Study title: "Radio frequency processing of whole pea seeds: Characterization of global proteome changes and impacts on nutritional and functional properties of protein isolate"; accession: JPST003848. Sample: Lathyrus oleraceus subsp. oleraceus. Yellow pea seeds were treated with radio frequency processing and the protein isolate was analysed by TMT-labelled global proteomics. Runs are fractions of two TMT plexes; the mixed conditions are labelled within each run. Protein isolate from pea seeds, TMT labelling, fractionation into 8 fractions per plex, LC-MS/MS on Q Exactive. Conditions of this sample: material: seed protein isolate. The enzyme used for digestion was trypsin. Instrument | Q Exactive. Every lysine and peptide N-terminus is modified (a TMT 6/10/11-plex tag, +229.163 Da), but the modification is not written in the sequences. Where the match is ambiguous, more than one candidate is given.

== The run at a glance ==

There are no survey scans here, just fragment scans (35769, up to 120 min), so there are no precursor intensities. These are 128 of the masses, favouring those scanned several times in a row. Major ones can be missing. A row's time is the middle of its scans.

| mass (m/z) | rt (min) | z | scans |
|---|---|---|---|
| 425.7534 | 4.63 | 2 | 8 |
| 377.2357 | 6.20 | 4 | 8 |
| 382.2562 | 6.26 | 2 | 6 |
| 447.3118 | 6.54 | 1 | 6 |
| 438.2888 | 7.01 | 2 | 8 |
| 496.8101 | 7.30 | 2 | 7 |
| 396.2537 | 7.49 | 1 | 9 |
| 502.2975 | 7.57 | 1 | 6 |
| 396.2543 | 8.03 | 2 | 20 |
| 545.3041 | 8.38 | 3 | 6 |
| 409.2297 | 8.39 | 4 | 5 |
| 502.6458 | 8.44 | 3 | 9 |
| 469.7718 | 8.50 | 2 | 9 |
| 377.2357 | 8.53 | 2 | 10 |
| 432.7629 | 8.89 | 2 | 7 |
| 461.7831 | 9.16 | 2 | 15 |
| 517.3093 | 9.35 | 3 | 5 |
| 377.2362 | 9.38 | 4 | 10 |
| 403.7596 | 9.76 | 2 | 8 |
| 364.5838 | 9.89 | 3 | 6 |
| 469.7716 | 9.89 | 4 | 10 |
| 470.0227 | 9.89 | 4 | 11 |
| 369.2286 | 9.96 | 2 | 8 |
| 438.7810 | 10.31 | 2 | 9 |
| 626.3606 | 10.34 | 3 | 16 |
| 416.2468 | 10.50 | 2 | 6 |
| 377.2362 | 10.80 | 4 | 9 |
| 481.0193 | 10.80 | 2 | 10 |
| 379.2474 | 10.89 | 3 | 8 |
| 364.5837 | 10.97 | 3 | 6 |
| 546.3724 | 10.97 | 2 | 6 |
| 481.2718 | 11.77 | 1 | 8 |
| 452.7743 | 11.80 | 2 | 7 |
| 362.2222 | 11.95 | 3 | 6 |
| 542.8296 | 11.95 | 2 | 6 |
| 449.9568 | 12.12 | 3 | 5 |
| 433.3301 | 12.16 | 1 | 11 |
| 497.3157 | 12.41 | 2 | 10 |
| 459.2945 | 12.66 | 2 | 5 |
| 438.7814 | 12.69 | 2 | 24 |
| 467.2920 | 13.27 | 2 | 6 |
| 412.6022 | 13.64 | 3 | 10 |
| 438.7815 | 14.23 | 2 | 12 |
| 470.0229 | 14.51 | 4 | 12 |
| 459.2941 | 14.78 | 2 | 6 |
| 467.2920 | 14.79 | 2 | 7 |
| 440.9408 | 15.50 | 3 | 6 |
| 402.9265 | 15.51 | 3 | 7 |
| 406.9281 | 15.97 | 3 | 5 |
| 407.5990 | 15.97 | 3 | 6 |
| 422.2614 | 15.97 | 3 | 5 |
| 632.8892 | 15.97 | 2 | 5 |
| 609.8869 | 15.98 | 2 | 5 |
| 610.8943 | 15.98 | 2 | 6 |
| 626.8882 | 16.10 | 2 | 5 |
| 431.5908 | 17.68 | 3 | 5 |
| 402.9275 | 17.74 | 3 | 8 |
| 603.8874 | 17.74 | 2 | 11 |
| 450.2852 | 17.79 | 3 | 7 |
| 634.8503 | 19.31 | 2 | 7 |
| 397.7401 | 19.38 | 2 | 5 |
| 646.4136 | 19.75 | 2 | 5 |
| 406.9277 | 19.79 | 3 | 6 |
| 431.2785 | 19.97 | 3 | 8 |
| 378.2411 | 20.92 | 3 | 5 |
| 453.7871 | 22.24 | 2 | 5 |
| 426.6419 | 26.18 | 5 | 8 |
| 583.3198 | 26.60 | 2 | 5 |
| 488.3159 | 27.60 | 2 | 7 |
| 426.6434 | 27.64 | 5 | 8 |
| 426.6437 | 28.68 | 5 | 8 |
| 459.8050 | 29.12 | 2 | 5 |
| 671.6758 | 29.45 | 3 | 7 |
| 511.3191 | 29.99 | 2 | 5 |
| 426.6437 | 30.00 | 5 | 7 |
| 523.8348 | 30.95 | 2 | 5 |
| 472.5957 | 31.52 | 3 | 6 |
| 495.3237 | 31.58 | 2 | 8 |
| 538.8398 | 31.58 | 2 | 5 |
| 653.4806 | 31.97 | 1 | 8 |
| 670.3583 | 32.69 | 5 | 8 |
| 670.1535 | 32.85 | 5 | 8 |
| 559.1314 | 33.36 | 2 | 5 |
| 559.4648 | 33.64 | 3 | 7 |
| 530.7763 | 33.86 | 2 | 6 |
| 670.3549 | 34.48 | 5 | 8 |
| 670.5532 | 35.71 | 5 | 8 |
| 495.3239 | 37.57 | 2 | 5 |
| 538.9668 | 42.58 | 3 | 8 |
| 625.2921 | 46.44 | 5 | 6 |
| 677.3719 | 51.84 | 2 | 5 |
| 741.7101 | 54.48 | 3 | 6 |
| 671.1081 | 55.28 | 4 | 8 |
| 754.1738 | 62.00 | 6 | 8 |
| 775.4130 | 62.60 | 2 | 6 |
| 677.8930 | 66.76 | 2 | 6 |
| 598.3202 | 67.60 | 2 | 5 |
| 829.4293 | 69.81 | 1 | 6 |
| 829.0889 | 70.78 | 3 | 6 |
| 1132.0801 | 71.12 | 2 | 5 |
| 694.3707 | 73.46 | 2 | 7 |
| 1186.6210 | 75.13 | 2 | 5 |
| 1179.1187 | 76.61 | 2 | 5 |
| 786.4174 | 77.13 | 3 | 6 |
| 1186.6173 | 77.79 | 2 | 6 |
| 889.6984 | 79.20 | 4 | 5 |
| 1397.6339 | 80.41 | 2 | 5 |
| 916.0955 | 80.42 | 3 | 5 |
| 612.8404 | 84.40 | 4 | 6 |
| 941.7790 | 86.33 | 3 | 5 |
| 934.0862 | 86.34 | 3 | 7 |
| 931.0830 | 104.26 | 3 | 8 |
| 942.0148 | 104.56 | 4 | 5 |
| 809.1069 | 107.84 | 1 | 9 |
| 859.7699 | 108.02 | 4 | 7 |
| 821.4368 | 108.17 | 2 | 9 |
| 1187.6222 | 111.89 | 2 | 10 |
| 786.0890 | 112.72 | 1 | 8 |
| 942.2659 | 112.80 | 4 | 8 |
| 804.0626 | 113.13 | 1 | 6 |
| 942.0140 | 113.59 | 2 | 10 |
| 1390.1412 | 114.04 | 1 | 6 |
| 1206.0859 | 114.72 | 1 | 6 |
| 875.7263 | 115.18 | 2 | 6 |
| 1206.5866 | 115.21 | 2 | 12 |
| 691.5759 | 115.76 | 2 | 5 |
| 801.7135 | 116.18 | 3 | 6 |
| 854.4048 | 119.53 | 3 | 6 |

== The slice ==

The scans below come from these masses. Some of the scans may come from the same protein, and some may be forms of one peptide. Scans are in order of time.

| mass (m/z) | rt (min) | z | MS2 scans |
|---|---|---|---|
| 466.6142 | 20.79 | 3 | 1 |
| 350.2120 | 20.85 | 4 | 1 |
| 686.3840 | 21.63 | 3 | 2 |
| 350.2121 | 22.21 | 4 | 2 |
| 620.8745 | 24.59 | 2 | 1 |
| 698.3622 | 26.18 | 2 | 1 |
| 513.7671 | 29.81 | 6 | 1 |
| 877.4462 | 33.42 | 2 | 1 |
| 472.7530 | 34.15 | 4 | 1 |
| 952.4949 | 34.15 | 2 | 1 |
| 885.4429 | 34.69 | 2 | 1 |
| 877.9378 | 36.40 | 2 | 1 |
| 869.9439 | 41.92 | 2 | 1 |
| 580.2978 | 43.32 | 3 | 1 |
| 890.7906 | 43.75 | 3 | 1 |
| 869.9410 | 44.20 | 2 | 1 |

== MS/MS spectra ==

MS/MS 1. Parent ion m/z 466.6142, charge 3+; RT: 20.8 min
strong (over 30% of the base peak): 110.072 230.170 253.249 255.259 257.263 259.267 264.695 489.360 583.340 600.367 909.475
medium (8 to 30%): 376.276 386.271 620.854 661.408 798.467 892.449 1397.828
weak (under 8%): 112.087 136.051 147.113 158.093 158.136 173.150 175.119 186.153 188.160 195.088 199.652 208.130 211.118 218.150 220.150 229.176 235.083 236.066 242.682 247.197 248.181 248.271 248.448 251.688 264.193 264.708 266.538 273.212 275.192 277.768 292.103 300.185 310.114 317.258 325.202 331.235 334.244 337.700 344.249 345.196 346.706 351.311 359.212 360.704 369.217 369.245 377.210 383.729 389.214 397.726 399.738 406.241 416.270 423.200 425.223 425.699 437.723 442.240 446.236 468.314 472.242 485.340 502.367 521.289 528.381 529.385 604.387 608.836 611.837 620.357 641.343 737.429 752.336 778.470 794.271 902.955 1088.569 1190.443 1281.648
Leading candidate: RVN[Deamidated]HGDLK
Confidence in the match: high
Assigned peaks: y(1) +K (376.276), y(2) +L (489.360), y(3) +D (604.387), y(4) +G (661.408), y(5) +H (798.467), y(5)++ (399.738), b(1) +R (386.271), b(2) +V (485.340), b(3) +N[Deamidated] (600.367), b(4) +H (737.429), b(4)++ (369.217), b(5)++ +G (397.726), b(6) +D (909.475), b(2)-NH3 (468.314), b(3)-NH3 (583.340), b(4)-NH3++ (360.704), b(5)-NH3++ (389.214), b(6)-NH3 (892.449), b(6)-H2O++ (446.236), precursor (1397.828), int N[Deamidated]HG (310.114), int HGDL (423.200), imm. H (110.072), imm. R-NH3 (112.087), whole tag (230.170)

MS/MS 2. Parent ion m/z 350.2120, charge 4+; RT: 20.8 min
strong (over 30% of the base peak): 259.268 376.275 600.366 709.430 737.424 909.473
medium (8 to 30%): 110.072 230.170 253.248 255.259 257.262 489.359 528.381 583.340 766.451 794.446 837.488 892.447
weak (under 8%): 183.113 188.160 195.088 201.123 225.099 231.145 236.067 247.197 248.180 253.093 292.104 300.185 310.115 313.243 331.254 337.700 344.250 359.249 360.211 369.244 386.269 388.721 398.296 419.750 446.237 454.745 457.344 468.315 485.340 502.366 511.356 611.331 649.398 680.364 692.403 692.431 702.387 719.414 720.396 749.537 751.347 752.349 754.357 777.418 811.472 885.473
Same neutral mass as scan 1, in a different charge state and at about the same time. Recurring here: scan 1's b(1), b(2), b(3), b(4), b(6), y(1) and y(2).
Leading candidate: RVN[Deamidated]HGDLK
Confidence in the match: high
Assigned peaks: y(1) +K (376.275), y(2) +L (489.359), b(1) +R (386.269), b(2) +V (485.340), b(3) +N[Deamidated] (600.366), b(4) +H (737.424), b(5) +G (794.446), b(6) +D (909.473), y(1)-NH3 (359.249), b(2)-NH3 (468.315), b(3)-NH3 (583.340), b(4)-H2O (719.414), b(4)-NH3 (720.396), b(4)-H2O++ (360.211), b(5)-NH3 (777.418), b(5)-H2O++ (388.721), b(6)-NH3 (892.447), b(6)-H2O++ (446.237), a(2) (457.344), a(4) (709.430), a(5) (766.451), int HG (195.088), int N[Deamidated]H-CO (225.099), int N[Deamidated]H (253.093), int N[Deamidated]HG (310.115), imm. H (110.072), whole tag (230.170)

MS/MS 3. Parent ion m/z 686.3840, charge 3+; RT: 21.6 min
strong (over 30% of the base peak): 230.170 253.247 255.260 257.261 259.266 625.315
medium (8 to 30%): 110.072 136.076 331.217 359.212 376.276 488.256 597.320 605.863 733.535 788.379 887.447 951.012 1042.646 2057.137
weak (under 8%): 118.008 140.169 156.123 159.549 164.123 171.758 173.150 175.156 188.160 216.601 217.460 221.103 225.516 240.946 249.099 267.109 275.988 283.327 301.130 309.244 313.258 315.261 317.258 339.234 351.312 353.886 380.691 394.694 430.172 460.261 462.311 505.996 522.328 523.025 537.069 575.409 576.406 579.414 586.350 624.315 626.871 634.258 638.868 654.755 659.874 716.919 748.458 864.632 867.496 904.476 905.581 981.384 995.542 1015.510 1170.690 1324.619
Leading candidate: EEHYVQHGDKK
Confidence in the match: high
Assigned peaks: y(1) +K (376.276), y(2) +K (733.535), y(4) +GD (905.581), y(5) +H (1042.646), y(6) +Q (1170.690), y(8)++ +YV (716.919), b(1) +E (359.212), b(2) +E (488.256), b(3) +H (625.315), b(4) +Y (788.379), b(4)++ (394.694), b(5) +V (887.447), b(6) +Q (1015.510), b(9) +HGD (1324.619), y(7)-NH3++ (626.871), a(1) (331.217), a(2) (460.261), a(3) (597.320), precursor (2057.137), int EHY (430.172), imm. H (110.072), imm. Y (136.076), whole tag (230.170)

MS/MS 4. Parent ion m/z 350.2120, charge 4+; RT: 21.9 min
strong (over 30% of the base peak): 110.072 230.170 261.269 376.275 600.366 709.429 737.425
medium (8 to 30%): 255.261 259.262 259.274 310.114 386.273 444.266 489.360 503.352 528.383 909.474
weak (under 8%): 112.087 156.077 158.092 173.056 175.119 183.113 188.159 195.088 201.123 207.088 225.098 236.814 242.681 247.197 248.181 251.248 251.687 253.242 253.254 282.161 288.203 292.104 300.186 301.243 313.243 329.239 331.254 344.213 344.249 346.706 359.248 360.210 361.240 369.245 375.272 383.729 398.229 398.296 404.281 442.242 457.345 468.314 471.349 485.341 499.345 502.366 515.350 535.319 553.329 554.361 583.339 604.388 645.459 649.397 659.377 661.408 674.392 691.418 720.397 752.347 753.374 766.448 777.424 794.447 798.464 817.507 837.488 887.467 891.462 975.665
Same precursor as scan 2. Recurring here: scan 2's b(1), b(2), b(3), b(4), b(5), b(6), y(1) and y(2).
Leading candidate: RVN[Deamidated]HGDLK
Confidence in the match: high
Assigned peaks: y(1) +K (376.275), y(2) +L (489.360), y(3) +D (604.388), y(4) +G (661.408), y(5) +H (798.464), b(1) +R (386.273), b(2) +V (485.341), b(3) +N[Deamidated] (600.366), b(4) +H (737.425), b(5) +G (794.447), b(6) +D (909.474), y(1)-NH3 (359.248), y(2)-H2O (471.349), b(2)-NH3 (468.314), b(3)-NH3 (583.339), b(4)-NH3 (720.397), b(4)-H2O++ (360.210), b(5)-NH3 (777.424), b(6)-H2O (891.462), a(2) (457.345), a(4) (709.429), a(5) (766.448), int GD (173.056), int HG (195.088), int N[Deamidated]HG (310.114), imm. H (110.072), imm. R-NH3 (112.087), whole tag (230.170)

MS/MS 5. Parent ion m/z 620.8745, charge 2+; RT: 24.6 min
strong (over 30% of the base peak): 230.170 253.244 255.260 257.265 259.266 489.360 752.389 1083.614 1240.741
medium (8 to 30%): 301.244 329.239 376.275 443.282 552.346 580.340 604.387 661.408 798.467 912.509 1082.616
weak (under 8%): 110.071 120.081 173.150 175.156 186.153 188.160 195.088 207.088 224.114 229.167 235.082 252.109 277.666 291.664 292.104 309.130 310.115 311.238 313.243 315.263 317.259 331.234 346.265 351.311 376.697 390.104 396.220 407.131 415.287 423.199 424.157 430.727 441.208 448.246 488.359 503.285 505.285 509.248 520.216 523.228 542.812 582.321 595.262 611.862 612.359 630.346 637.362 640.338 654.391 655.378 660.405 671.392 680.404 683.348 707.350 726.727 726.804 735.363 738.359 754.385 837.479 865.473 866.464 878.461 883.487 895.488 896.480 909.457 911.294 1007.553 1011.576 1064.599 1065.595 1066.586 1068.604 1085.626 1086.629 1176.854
Against scan 2, the neutral mass is about 157.08 Da lighter. Shared peaks include that scan's y(1) and y(2). Moved by the same mass: that scan's b(3) to 443.282 (b(2) here), b(4) to 580.340 (b(3) here), b(5) to 637.362 (b(4) here), b(6) to 752.389 (b(5) here).
Leading candidate: VNHGDLK
Confidence in the match: high
Assigned peaks: y(1) +K (376.275), y(2) +L (489.360), y(3) +D (604.387), y(4) +G (661.408), y(5) +H (798.467), y(6) +N (912.509), b(1) +V (329.239), b(2) +N (443.282), b(3) +H (580.340), b(4) +G (637.362), b(5) +D (752.389), b(5)++ (376.697), b(6) +L (865.473), y(6)-NH3 (895.488), y(6)-NH3++ (448.246), b(5)-NH3 (735.363), a(1) (301.244), a(2) (415.287), a(3) (552.346), a(6) (837.479), precursor-NH3++ (612.359), precursor (1240.741), int NHG (309.130), int HGD (310.115), int HGDL (423.199), int NHGD (424.157), imm. H (110.071), whole tag (230.170)

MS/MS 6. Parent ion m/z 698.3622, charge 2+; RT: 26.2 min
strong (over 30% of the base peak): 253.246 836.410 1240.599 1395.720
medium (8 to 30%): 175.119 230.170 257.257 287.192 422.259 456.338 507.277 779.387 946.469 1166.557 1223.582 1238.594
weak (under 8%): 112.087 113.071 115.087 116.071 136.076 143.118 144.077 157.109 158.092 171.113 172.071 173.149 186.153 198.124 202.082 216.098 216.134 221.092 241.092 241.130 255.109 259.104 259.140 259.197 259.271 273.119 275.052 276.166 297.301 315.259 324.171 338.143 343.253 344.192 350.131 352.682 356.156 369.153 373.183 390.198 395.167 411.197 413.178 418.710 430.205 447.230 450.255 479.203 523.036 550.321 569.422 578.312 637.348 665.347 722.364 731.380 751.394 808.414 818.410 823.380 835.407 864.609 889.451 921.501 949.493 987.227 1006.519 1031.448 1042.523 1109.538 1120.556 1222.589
Leading candidate: GYGASGGGIGNTR
Confidence in the match: high
Assigned peaks: y(1) +R (175.119), y(2) +T (276.166), y(4) +GN (447.230), y(8) (731.380), y(9) +S (818.410), y(10) +A (889.451), y(11) +G (946.469), y(12) +Y (1109.538), b(1) +G (287.192), b(2) +Y (450.255), b(3) +G (507.277), b(4) +A (578.312), b(5) +S (665.347), b(6) +G (722.364), b(7) +G (779.387), b(8) +G (836.410), b(9) +I (949.493), b(10) +G (1006.519), b(11) +N (1120.556), y(1)-H2O (157.109), y(1)-NH3 (158.092), y(2)-NH3 (259.140), y(3)-NH3 (373.183), y(4)-NH3 (430.205), a(1) (259.197), a(2) (422.259), a(4) (550.321), a(5) (637.348), a(7) (751.394), a(8) (808.414), a(9) (921.501), precursor (1395.720), int GGG (172.071), int SGG (202.082), int GAS (216.098), int GNT-H2O (255.109), int SGGG (259.104), int GNT (273.119), imm. R-NH3 (112.087), imm. Y (136.076), whole tag (230.170)

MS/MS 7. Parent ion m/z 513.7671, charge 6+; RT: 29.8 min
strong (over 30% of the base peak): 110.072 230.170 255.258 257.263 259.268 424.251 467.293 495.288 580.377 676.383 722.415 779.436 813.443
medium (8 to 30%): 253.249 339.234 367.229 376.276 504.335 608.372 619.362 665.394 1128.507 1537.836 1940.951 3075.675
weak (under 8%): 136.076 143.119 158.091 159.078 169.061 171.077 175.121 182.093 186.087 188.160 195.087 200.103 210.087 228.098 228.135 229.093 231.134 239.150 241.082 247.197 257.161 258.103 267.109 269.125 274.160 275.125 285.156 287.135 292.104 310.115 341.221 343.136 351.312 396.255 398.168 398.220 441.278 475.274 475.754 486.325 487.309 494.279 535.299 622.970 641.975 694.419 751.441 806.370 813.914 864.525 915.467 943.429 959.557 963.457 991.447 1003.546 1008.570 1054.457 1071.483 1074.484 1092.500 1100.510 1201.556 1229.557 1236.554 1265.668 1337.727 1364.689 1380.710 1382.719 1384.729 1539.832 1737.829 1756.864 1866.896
Leading candidate: HGAIGGGIGSTGQEYVREEHHGDQK
Confidence in the match: high
Assigned peaks: y(1) +K (376.276), y(2) +Q (504.335), y(3) +D (619.362), y(4) +G (676.383), y(5) +H (813.443), y(6)++ +H (475.754), y(9) +REE (1364.689), y(11)++ +YV (813.914), y(14) +GQE (1940.951), b(1) +H (367.229), b(2) +G (424.251), b(3) +A (495.288), b(4) +I (608.372), b(5) +G (665.394), b(6) +G (722.415), b(7) +G (779.436), b(9)++ +IG (475.274), y(2)-H2O (486.325), y(2)-NH3 (487.309), y(5)-H2O++ (398.220), y(13)-NH3 (1866.896), a(1) (339.234), a(2) (396.255), a(3) (467.293), a(4) (580.377), a(6) (694.419), a(7) (751.441), int GQ-CO (158.091), int TG (159.078), int GQ (186.087), int HG (195.087), int IGG (228.135), int EH (267.109), int TGQ-H2O (269.125), int HH (275.125), int IGGG (285.156), int TGQ (287.135), int HGD (310.115), imm. H (110.072), imm. Y (136.076), whole tag (230.170)

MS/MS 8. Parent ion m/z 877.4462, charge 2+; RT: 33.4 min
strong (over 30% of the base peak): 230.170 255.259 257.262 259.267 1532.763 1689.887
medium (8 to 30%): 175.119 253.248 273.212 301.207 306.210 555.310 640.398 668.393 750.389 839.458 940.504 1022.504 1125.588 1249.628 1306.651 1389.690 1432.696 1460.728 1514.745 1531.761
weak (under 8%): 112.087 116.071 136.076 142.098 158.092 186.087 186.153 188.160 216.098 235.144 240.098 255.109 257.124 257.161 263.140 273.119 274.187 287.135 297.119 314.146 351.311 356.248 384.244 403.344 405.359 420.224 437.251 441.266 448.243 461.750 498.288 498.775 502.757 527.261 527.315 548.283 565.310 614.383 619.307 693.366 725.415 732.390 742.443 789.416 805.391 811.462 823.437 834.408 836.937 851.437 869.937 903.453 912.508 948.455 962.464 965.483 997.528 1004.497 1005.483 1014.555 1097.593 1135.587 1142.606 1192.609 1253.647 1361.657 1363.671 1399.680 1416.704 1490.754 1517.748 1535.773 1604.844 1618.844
Leading candidate: AM[Oxidation]GGGIGNTGQQYVR
Confidence in the match: high
Assigned peaks: y(1) +R (175.119), y(2) +V (274.187), y(3) +Y (437.251), y(4) +Q (565.310), y(5) +Q (693.366), y(6) +G (750.389), y(7) +T (851.437), y(8) +N (965.483), y(9) +G (1022.504), y(10) +I (1135.587), y(11) +G (1192.609), y(12) +G (1249.628), y(13) +G (1306.651), b(1) +A (301.207), b(2) +M[Oxidation] (448.243), b(5) +GGG (619.307), b(6) +I (732.390), b(7) +G (789.416), b(8) +N (903.453), b(9) +T (1004.497), y(1)-NH3 (158.092), y(2)-NH3 (257.161), y(3)-NH3 (420.224), y(4)-NH3 (548.283), y(7)-NH3 (834.408), y(8)-NH3 (948.455), y(9)-NH3 (1005.483), y(14)-CH4SO (1389.690), b(2)-CH4SO (384.244), b(3)-CH4SO (441.266), b(4)-CH4SO (498.288), b(5)-CH4SO (555.310), b(6)-CH4SO (668.393), b(7)-CH4SO (725.415), b(8)-CH4SO (839.458), b(9)-CH4SO (940.504), b(10)-CH4SO (997.528), b(11)-CH4SO (1125.588), b(12)-CH4SO (1253.647), b(13)-CH4SO (1416.704), a(1) (273.212), int GNT-H2O (255.109), int GNT (273.119), int TGQ (287.135), int GQQ (314.146), imm. R-NH3 (112.087), imm. Y (136.076), whole tag (230.170)

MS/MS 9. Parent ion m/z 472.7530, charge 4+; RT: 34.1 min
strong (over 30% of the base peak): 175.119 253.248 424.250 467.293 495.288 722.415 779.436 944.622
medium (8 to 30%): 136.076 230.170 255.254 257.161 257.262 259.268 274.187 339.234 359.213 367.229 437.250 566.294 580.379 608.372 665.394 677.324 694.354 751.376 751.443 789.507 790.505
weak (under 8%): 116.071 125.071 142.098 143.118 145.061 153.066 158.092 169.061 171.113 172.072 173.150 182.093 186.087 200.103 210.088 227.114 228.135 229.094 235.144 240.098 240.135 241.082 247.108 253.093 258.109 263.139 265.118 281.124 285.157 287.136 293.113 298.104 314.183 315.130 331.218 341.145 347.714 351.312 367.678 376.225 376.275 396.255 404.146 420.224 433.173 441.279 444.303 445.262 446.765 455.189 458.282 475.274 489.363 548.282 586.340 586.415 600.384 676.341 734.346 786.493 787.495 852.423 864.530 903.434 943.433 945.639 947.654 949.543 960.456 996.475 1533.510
Compared with scan 7, this peptide measures about 1189.58 Da lighter. Recurring here: scan 7's b(1), b(2), b(3), b(4), b(5), b(6), b(7) and b(9)++. Shifted by that mass: scan 7's y(9) to 175.119 (y(1) here), y(14) to 751.376 (y(6) here).
Leading candidate: HGAIGGGIGSTGQEYVR
Confidence in the match: high
Assigned peaks: y(1) +R (175.119), y(2) +V (274.187), y(3) +Y (437.250), y(4) +E (566.294), y(5) +Q (694.354), y(6) +G (751.376), y(7) +T (852.423), y(9) +GS (996.475), b(1) +H (367.229), b(2) +G (424.250), b(3) +A (495.288), b(4) +I (608.372), b(5) +G (665.394), b(6) +G (722.415), b(7) +G (779.436), b(8)++ +I (446.765), b(9) +G (949.543), b(9)++ (475.274), y(1)-NH3 (158.092), y(2)-NH3 (257.161), y(3)-NH3 (420.224), y(4)-H2O (548.282), y(5)-H2O (676.341), y(5)-NH3 (677.324), y(6)-NH3 (734.346), y(6)-NH3++ (367.678), a(1) (339.234), a(2) (396.255), a(3) (467.293), a(4) (580.379), a(7) (751.443), int IG-CO (143.118), int GS (145.061), int IG (171.113), int GGG (172.072), int GQ (186.087), int IGG (228.135), int YV-CO (235.144), int QE-H2O (240.098), int QE (258.109), int YV (263.139), int EY-CO (265.118), int IGGG (285.157), int TGQ (287.136), int EY (293.113), int GQE (315.130), imm. Y (136.076), whole tag (230.170)

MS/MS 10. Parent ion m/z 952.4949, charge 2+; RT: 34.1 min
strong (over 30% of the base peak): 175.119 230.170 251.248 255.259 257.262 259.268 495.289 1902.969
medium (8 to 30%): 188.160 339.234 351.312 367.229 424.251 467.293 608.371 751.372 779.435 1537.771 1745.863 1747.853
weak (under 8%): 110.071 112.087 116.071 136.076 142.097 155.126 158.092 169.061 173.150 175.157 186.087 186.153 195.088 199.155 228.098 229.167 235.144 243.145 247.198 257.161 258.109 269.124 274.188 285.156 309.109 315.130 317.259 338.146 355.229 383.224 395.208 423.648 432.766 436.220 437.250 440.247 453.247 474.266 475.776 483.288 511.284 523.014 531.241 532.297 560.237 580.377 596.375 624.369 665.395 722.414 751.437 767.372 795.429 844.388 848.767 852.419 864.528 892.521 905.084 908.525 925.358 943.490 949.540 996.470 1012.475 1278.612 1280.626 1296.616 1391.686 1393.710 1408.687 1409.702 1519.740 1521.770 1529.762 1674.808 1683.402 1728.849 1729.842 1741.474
Leading candidate: unknown

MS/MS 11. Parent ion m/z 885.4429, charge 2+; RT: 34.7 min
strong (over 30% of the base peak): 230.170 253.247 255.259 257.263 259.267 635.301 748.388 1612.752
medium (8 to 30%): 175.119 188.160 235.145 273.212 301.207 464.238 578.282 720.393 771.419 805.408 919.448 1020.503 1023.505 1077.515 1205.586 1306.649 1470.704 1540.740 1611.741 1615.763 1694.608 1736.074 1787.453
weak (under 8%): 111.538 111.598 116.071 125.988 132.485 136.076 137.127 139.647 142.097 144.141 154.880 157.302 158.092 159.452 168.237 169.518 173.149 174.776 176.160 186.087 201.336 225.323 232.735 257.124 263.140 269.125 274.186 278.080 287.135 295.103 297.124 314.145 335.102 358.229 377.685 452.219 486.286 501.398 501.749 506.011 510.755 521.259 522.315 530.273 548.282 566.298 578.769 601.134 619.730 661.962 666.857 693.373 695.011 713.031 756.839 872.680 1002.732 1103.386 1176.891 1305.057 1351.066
Compared with scan 8, this peptide measures about 15.99 Da heavier. Shared peaks include that scan's b(1), y(1), y(2), y(5) and y(13). Moved by the same mass: scan 8's b(2) to 464.238, b(5) to 635.301, b(6) to 748.388, b(7) to 805.408, b(8) to 919.448.
Leading candidate: AM[Dioxidation]GGGIGNTGQQYVR
Confidence in the match: fairly high
Assigned peaks: y(1) +R (175.119), y(2) +V (274.186), y(5) +QQY (693.373), y(13) (1306.649), b(1) +A (301.207), b(2) +M[Dioxidation] (464.238), b(3) +G (521.259), b(4) +G (578.282), b(5) +G (635.301), b(6) +I (748.388), b(7) +G (805.408), b(8) +N (919.448), b(9) +T (1020.503), b(10) +G (1077.515), b(11) +Q (1205.586), y(1)-NH3 (158.092), y(4)-NH3 (548.282), a(1) (273.212), a(6) (720.393), int TGQ-H2O (269.125), int M[Dioxidation]GG (278.080), int TGQ (287.135), int GQQ (314.145), int M[Dioxidation]GGG (335.102), imm. Y (136.076), whole tag (230.170)

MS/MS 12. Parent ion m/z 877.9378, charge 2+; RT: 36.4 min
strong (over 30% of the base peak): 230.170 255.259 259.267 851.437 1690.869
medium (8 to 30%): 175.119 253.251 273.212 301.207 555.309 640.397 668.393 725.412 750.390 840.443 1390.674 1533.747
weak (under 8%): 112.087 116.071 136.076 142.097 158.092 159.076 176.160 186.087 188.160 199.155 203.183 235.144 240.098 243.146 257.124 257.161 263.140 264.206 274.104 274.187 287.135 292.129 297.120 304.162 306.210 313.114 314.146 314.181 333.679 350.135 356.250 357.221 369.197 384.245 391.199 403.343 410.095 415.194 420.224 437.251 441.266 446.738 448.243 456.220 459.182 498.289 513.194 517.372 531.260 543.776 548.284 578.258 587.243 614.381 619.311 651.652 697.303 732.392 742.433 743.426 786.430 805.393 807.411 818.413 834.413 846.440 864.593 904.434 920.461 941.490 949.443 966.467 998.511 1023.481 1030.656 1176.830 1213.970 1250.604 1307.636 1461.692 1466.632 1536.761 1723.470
Against scan 8, the neutral mass is about 0.98 Da heavier. The peaks in common include that scan's b(2), b(5), b(6), y(1), y(2), y(3), y(6) and y(7). Moved by the same mass: scan 8's b(8) to 904.434, y(8) to 966.467, y(9) to 1023.481, y(12) to 1250.604, y(13) to 1307.636.
Leading candidate: AM[Oxidation]GGGIGN[Deamidated]TGQQYVR
Confidence in the match: high
Assigned peaks: y(1) +R (175.119), y(2) +V (274.187), y(3) +Y (437.251), y(6) +GQQ (750.390), y(7) +T (851.437), y(8) +N[Deamidated] (966.467), y(9) +G (1023.481), y(12) +GGI (1250.604), y(13) +G (1307.636), b(1) +A (301.207), b(2) +M[Oxidation] (448.243), b(5) +GGG (619.311), b(6) +I (732.392), b(8) +GN[Deamidated] (904.434), y(1)-NH3 (158.092), y(2)-NH3 (257.161), y(3)-NH3 (420.224), y(4)-NH3 (548.284), y(7)-NH3 (834.413), y(8)-NH3 (949.443), y(14)-CH4SO (1390.674), b(2)-CH4SO (384.245), b(3)-CH4SO (441.266), b(4)-CH4SO (498.289), b(5)-CH4SO (555.309), b(6)-CH4SO (668.393), b(7)-CH4SO (725.412), b(8)-CH4SO (840.443), b(9)-CH4SO (941.490), b(10)-CH4SO (998.511), a(1) (273.212), int GN[Deamidated]T (274.104), int TGQ (287.135), int GQQ (314.146), int QYV (391.199), int TGQQ (415.194), imm. R-NH3 (112.087), imm. Y (136.076), whole tag (230.170)

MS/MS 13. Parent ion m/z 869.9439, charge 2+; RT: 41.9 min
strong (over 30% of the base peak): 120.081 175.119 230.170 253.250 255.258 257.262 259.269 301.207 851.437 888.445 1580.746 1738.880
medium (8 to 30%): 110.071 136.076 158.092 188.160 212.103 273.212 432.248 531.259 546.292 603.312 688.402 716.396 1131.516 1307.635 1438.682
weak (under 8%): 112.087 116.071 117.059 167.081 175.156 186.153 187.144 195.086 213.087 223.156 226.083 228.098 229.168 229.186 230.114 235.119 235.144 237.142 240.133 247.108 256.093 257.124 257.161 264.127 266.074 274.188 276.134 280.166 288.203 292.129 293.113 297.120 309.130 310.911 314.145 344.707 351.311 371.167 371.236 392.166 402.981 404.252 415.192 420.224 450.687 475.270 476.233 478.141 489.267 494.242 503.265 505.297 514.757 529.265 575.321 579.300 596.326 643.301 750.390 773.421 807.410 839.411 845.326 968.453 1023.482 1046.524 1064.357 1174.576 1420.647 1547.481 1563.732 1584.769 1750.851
Relative to scan 12, this peptide measures about 15.99 Da lighter. The peaks in common include scan 12's b(1), y(1), y(2), y(6), y(7), y(9) and y(13). Moved by the same mass: that scan's b(2) to 432.248, b(5) to 603.312, b(6) to 716.396, b(8) to 888.445.
Leading candidate: AMGGGIGN[Deamidated]TGQQYVR
Confidence in the match: high
Assigned peaks: y(1) +R (175.119), y(2) +V (274.188), y(6) (750.390), y(7) +T (851.437), y(9) +GN[Deamidated] (1023.482), y(13) (1307.635), y(14) +M (1438.682), b(1) +A (301.207), b(2) +M (432.248), b(3) +G (489.267), b(4) +G (546.292), b(5) +G (603.312), b(6) +I (716.396), b(7) +G (773.421), b(8) +N[Deamidated] (888.445), b(10) +TG (1046.524), b(11) +Q (1174.576), y(1)-NH3 (158.092), y(2)-NH3 (257.161), y(3)-NH3 (420.224), a(1) (273.212), a(2) (404.252), a(5) (575.321), a(6) (688.402), precursor (1738.880), int GQQ (314.145), int TGQQ (415.192), imm. R-NH3 (112.087), imm. Y (136.076), whole tag (230.170)

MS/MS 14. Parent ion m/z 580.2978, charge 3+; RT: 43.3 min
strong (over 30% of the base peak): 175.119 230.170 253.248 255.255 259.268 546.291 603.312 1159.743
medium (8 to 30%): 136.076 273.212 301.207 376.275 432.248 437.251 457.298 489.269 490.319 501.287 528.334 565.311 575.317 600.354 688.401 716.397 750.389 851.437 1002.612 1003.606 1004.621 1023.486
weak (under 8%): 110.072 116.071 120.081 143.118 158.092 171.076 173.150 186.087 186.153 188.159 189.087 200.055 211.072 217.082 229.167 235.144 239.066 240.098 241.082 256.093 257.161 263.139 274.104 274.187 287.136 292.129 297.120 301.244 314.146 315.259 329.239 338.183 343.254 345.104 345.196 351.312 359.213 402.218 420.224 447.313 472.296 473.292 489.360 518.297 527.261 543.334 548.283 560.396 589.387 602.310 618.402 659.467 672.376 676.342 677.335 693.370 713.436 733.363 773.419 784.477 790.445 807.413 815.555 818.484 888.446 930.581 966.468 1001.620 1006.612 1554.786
Same neutral mass as scan 13, in a different charge state. Shared peaks include that scan's b(6), b(7), b(8), y(1), y(2), y(6), y(7) and y(9).
Leading candidate: AMGGGIGN[Deamidated]TGQQYVR
Confidence in the match: high
Assigned peaks: y(1) +R (175.119), y(2) +V (274.187), y(3) +Y (437.251), y(4) +Q (565.311), y(5) +Q (693.370), y(6) +G (750.389), y(7) +T (851.437), y(8) +N[Deamidated] (966.468), y(9) +G (1023.486), b(1) +A (301.207), b(2) +M (432.248), b(3) +G (489.269), b(4) +G (546.291), b(5) +G (603.312), b(6) +I (716.397), b(7) +G (773.419), b(8) +N[Deamidated] (888.446), y(1)-NH3 (158.092), y(2)-NH3 (257.161), y(3)-NH3 (420.224), y(4)-NH3 (548.283), y(5)-NH3 (676.342), y(6)-NH3 (733.363), a(1) (273.212), a(4) (518.297), a(5) (575.317), a(6) (688.401), int GN[Deamidated]T-H2O (256.093), int GN[Deamidated]T (274.104), int TGQ (287.136), int GQQ (314.146), imm. Y (136.076), whole tag (230.170)

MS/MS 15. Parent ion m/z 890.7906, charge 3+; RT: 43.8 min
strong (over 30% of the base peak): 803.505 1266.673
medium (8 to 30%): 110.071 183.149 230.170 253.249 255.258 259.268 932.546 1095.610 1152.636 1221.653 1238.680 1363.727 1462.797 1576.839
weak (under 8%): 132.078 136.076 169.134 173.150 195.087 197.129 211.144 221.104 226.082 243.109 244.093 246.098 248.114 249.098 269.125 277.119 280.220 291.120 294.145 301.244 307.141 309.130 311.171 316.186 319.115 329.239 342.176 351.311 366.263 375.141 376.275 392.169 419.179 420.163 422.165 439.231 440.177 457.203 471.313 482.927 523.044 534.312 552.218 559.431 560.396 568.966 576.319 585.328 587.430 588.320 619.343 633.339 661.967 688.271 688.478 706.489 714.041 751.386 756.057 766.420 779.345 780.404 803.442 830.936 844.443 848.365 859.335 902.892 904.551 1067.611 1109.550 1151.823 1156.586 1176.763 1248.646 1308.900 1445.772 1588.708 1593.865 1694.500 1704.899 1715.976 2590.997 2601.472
Leading candidate: KTDEYGNPVNQVDQHGNPIS
Confidence in the match: high
Assigned peaks: y(3) +PIS (316.186), b(1) +K (587.430), b(2) +T (688.478), b(3) +D (803.505), b(4) +E (932.546), b(5) +Y (1095.610), b(6) +G (1152.636), b(7) +N (1266.673), b(8) +P (1363.727), b(9) +V (1462.797), b(10) +N (1576.839), b(11) +Q (1704.899), b(9)-NH3 (1445.772), b(10)-NH3++ (780.404), b(11)-NH3++ (844.443), a(1) (559.431), a(4) (904.551), a(5) (1067.611), a(7) (1238.680), int PV-CO (169.134), int PI-CO (183.149), int HG (195.087), int PV (197.129), int PI (211.144), int NQ (243.109), int DQ (244.093), int GNP (269.125), int HGN (309.130), int NPV (311.171), int VNQ (342.176), int PVNQ (439.231), int NQVD (457.203), imm. H (110.071), imm. Y (136.076), whole tag (230.170)

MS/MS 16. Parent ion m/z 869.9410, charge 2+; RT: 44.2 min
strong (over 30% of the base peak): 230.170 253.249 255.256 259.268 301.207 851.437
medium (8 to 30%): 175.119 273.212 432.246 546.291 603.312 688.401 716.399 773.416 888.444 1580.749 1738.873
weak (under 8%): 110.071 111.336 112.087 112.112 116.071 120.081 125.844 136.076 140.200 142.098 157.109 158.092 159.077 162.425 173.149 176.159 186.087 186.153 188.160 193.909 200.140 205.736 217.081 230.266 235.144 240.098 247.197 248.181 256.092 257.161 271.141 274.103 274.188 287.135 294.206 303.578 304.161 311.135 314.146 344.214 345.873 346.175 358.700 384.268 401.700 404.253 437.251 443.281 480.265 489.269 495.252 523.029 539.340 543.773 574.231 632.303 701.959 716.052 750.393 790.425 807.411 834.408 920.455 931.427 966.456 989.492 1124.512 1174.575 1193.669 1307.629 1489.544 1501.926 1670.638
The same neutral mass as scan 14, at another charge. Recurring here: that scan's b(7), b(8), y(1), y(2), y(3), y(6), y(7) and y(8).
Leading candidate: AMGGGIGN[Deamidated]TGQQYVR
Confidence in the match: high
Assigned peaks: y(1) +R (175.119), y(2) +V (274.188), y(3) +Y (437.251), y(6) +GQQ (750.393), y(7) +T (851.437), y(8) +N[Deamidated] (966.456), y(13) (1307.629), b(1) +A (301.207), b(2) +M (432.246), b(3) +G (489.269), b(4) +G (546.291), b(5) +G (603.312), b(6) +I (716.399), b(7) +G (773.416), b(8) +N[Deamidated] (888.444), b(9) +T (989.492), b(11) +GQ (1174.575), y(1)-H2O (157.109), y(1)-NH3 (158.092), y(2)-NH3 (257.161), y(7)-NH3 (834.408), a(1) (273.212), a(2) (404.253), a(6) (688.401), precursor (1738.873), int GN[Deamidated]T-H2O (256.092), int GN[Deamidated]T (274.103), int TGQ (287.135), int GQQ (314.146), imm. R-NH3 (112.087), imm. Y (136.076), whole tag (230.170)

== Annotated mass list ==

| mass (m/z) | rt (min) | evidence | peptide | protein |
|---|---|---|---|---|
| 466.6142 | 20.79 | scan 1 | RVN[Deamidated]HGDLK | Dehydrin (A0A9D4YMF5) |
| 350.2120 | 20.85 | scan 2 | RVN[Deamidated]HGDLK | Dehydrin (A0A9D4YMF5) |
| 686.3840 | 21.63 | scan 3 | EEHYVQHGDKK | Dehydrin (A0A9D4YMF5) |
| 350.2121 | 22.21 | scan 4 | RVN[Deamidated]HGDLK | Dehydrin (A0A9D4YMF5) |
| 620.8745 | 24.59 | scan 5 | VNHGDLK | Dehydrin (A0A9D4YMF5) |
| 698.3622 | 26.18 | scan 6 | GYGASGGGIGNTR | Dehydrin (A0A9D4YMF5) |
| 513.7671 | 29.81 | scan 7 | HGAIGGGIGSTGQEYVREEHHGDQK | Dehydrin (A0A9D4YMF5) |
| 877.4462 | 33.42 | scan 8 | AM[Oxidation]GGGIGNTGQQYVR | Dehydrin (A0A9D4YMF5) |
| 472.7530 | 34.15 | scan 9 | HGAIGGGIGSTGQEYVR | Dehydrin (A0A9D4YMF5) |
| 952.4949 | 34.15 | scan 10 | no label | - |
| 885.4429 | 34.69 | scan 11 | AM[Dioxidation]GGGIGNTGQQYVR | Dehydrin (A0A9D4YMF5) |
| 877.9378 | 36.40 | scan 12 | AM[Oxidation]GGGIGN[Deamidated]TGQQYVR | Dehydrin (A0A9D4YMF5) |
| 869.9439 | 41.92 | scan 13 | AMGGGIGN[Deamidated]TGQQYVR | Dehydrin (A0A9D4YMF5) |
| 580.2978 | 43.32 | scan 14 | AMGGGIGN[Deamidated]TGQQYVR | Dehydrin (A0A9D4YMF5) |
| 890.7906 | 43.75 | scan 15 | KTDEYGNPVNQVDQHGNPIS | Dehydrin (A0A9D4YMF5) |
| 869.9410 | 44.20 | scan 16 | AMGGGIGN[Deamidated]TGQQYVR | Dehydrin (A0A9D4YMF5) |

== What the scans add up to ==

- Scans 1, 2, 3, 4, 5, 6, 7, 8, 9, 11, 12, 13, 14, 15 and 16: 8 peptides of Dehydrin (KIW84_011009, A0A9D4YMF5). These scans cover residues 14-33, 113-123, 160-172, 208-240 and 243-257 of its 324 residues.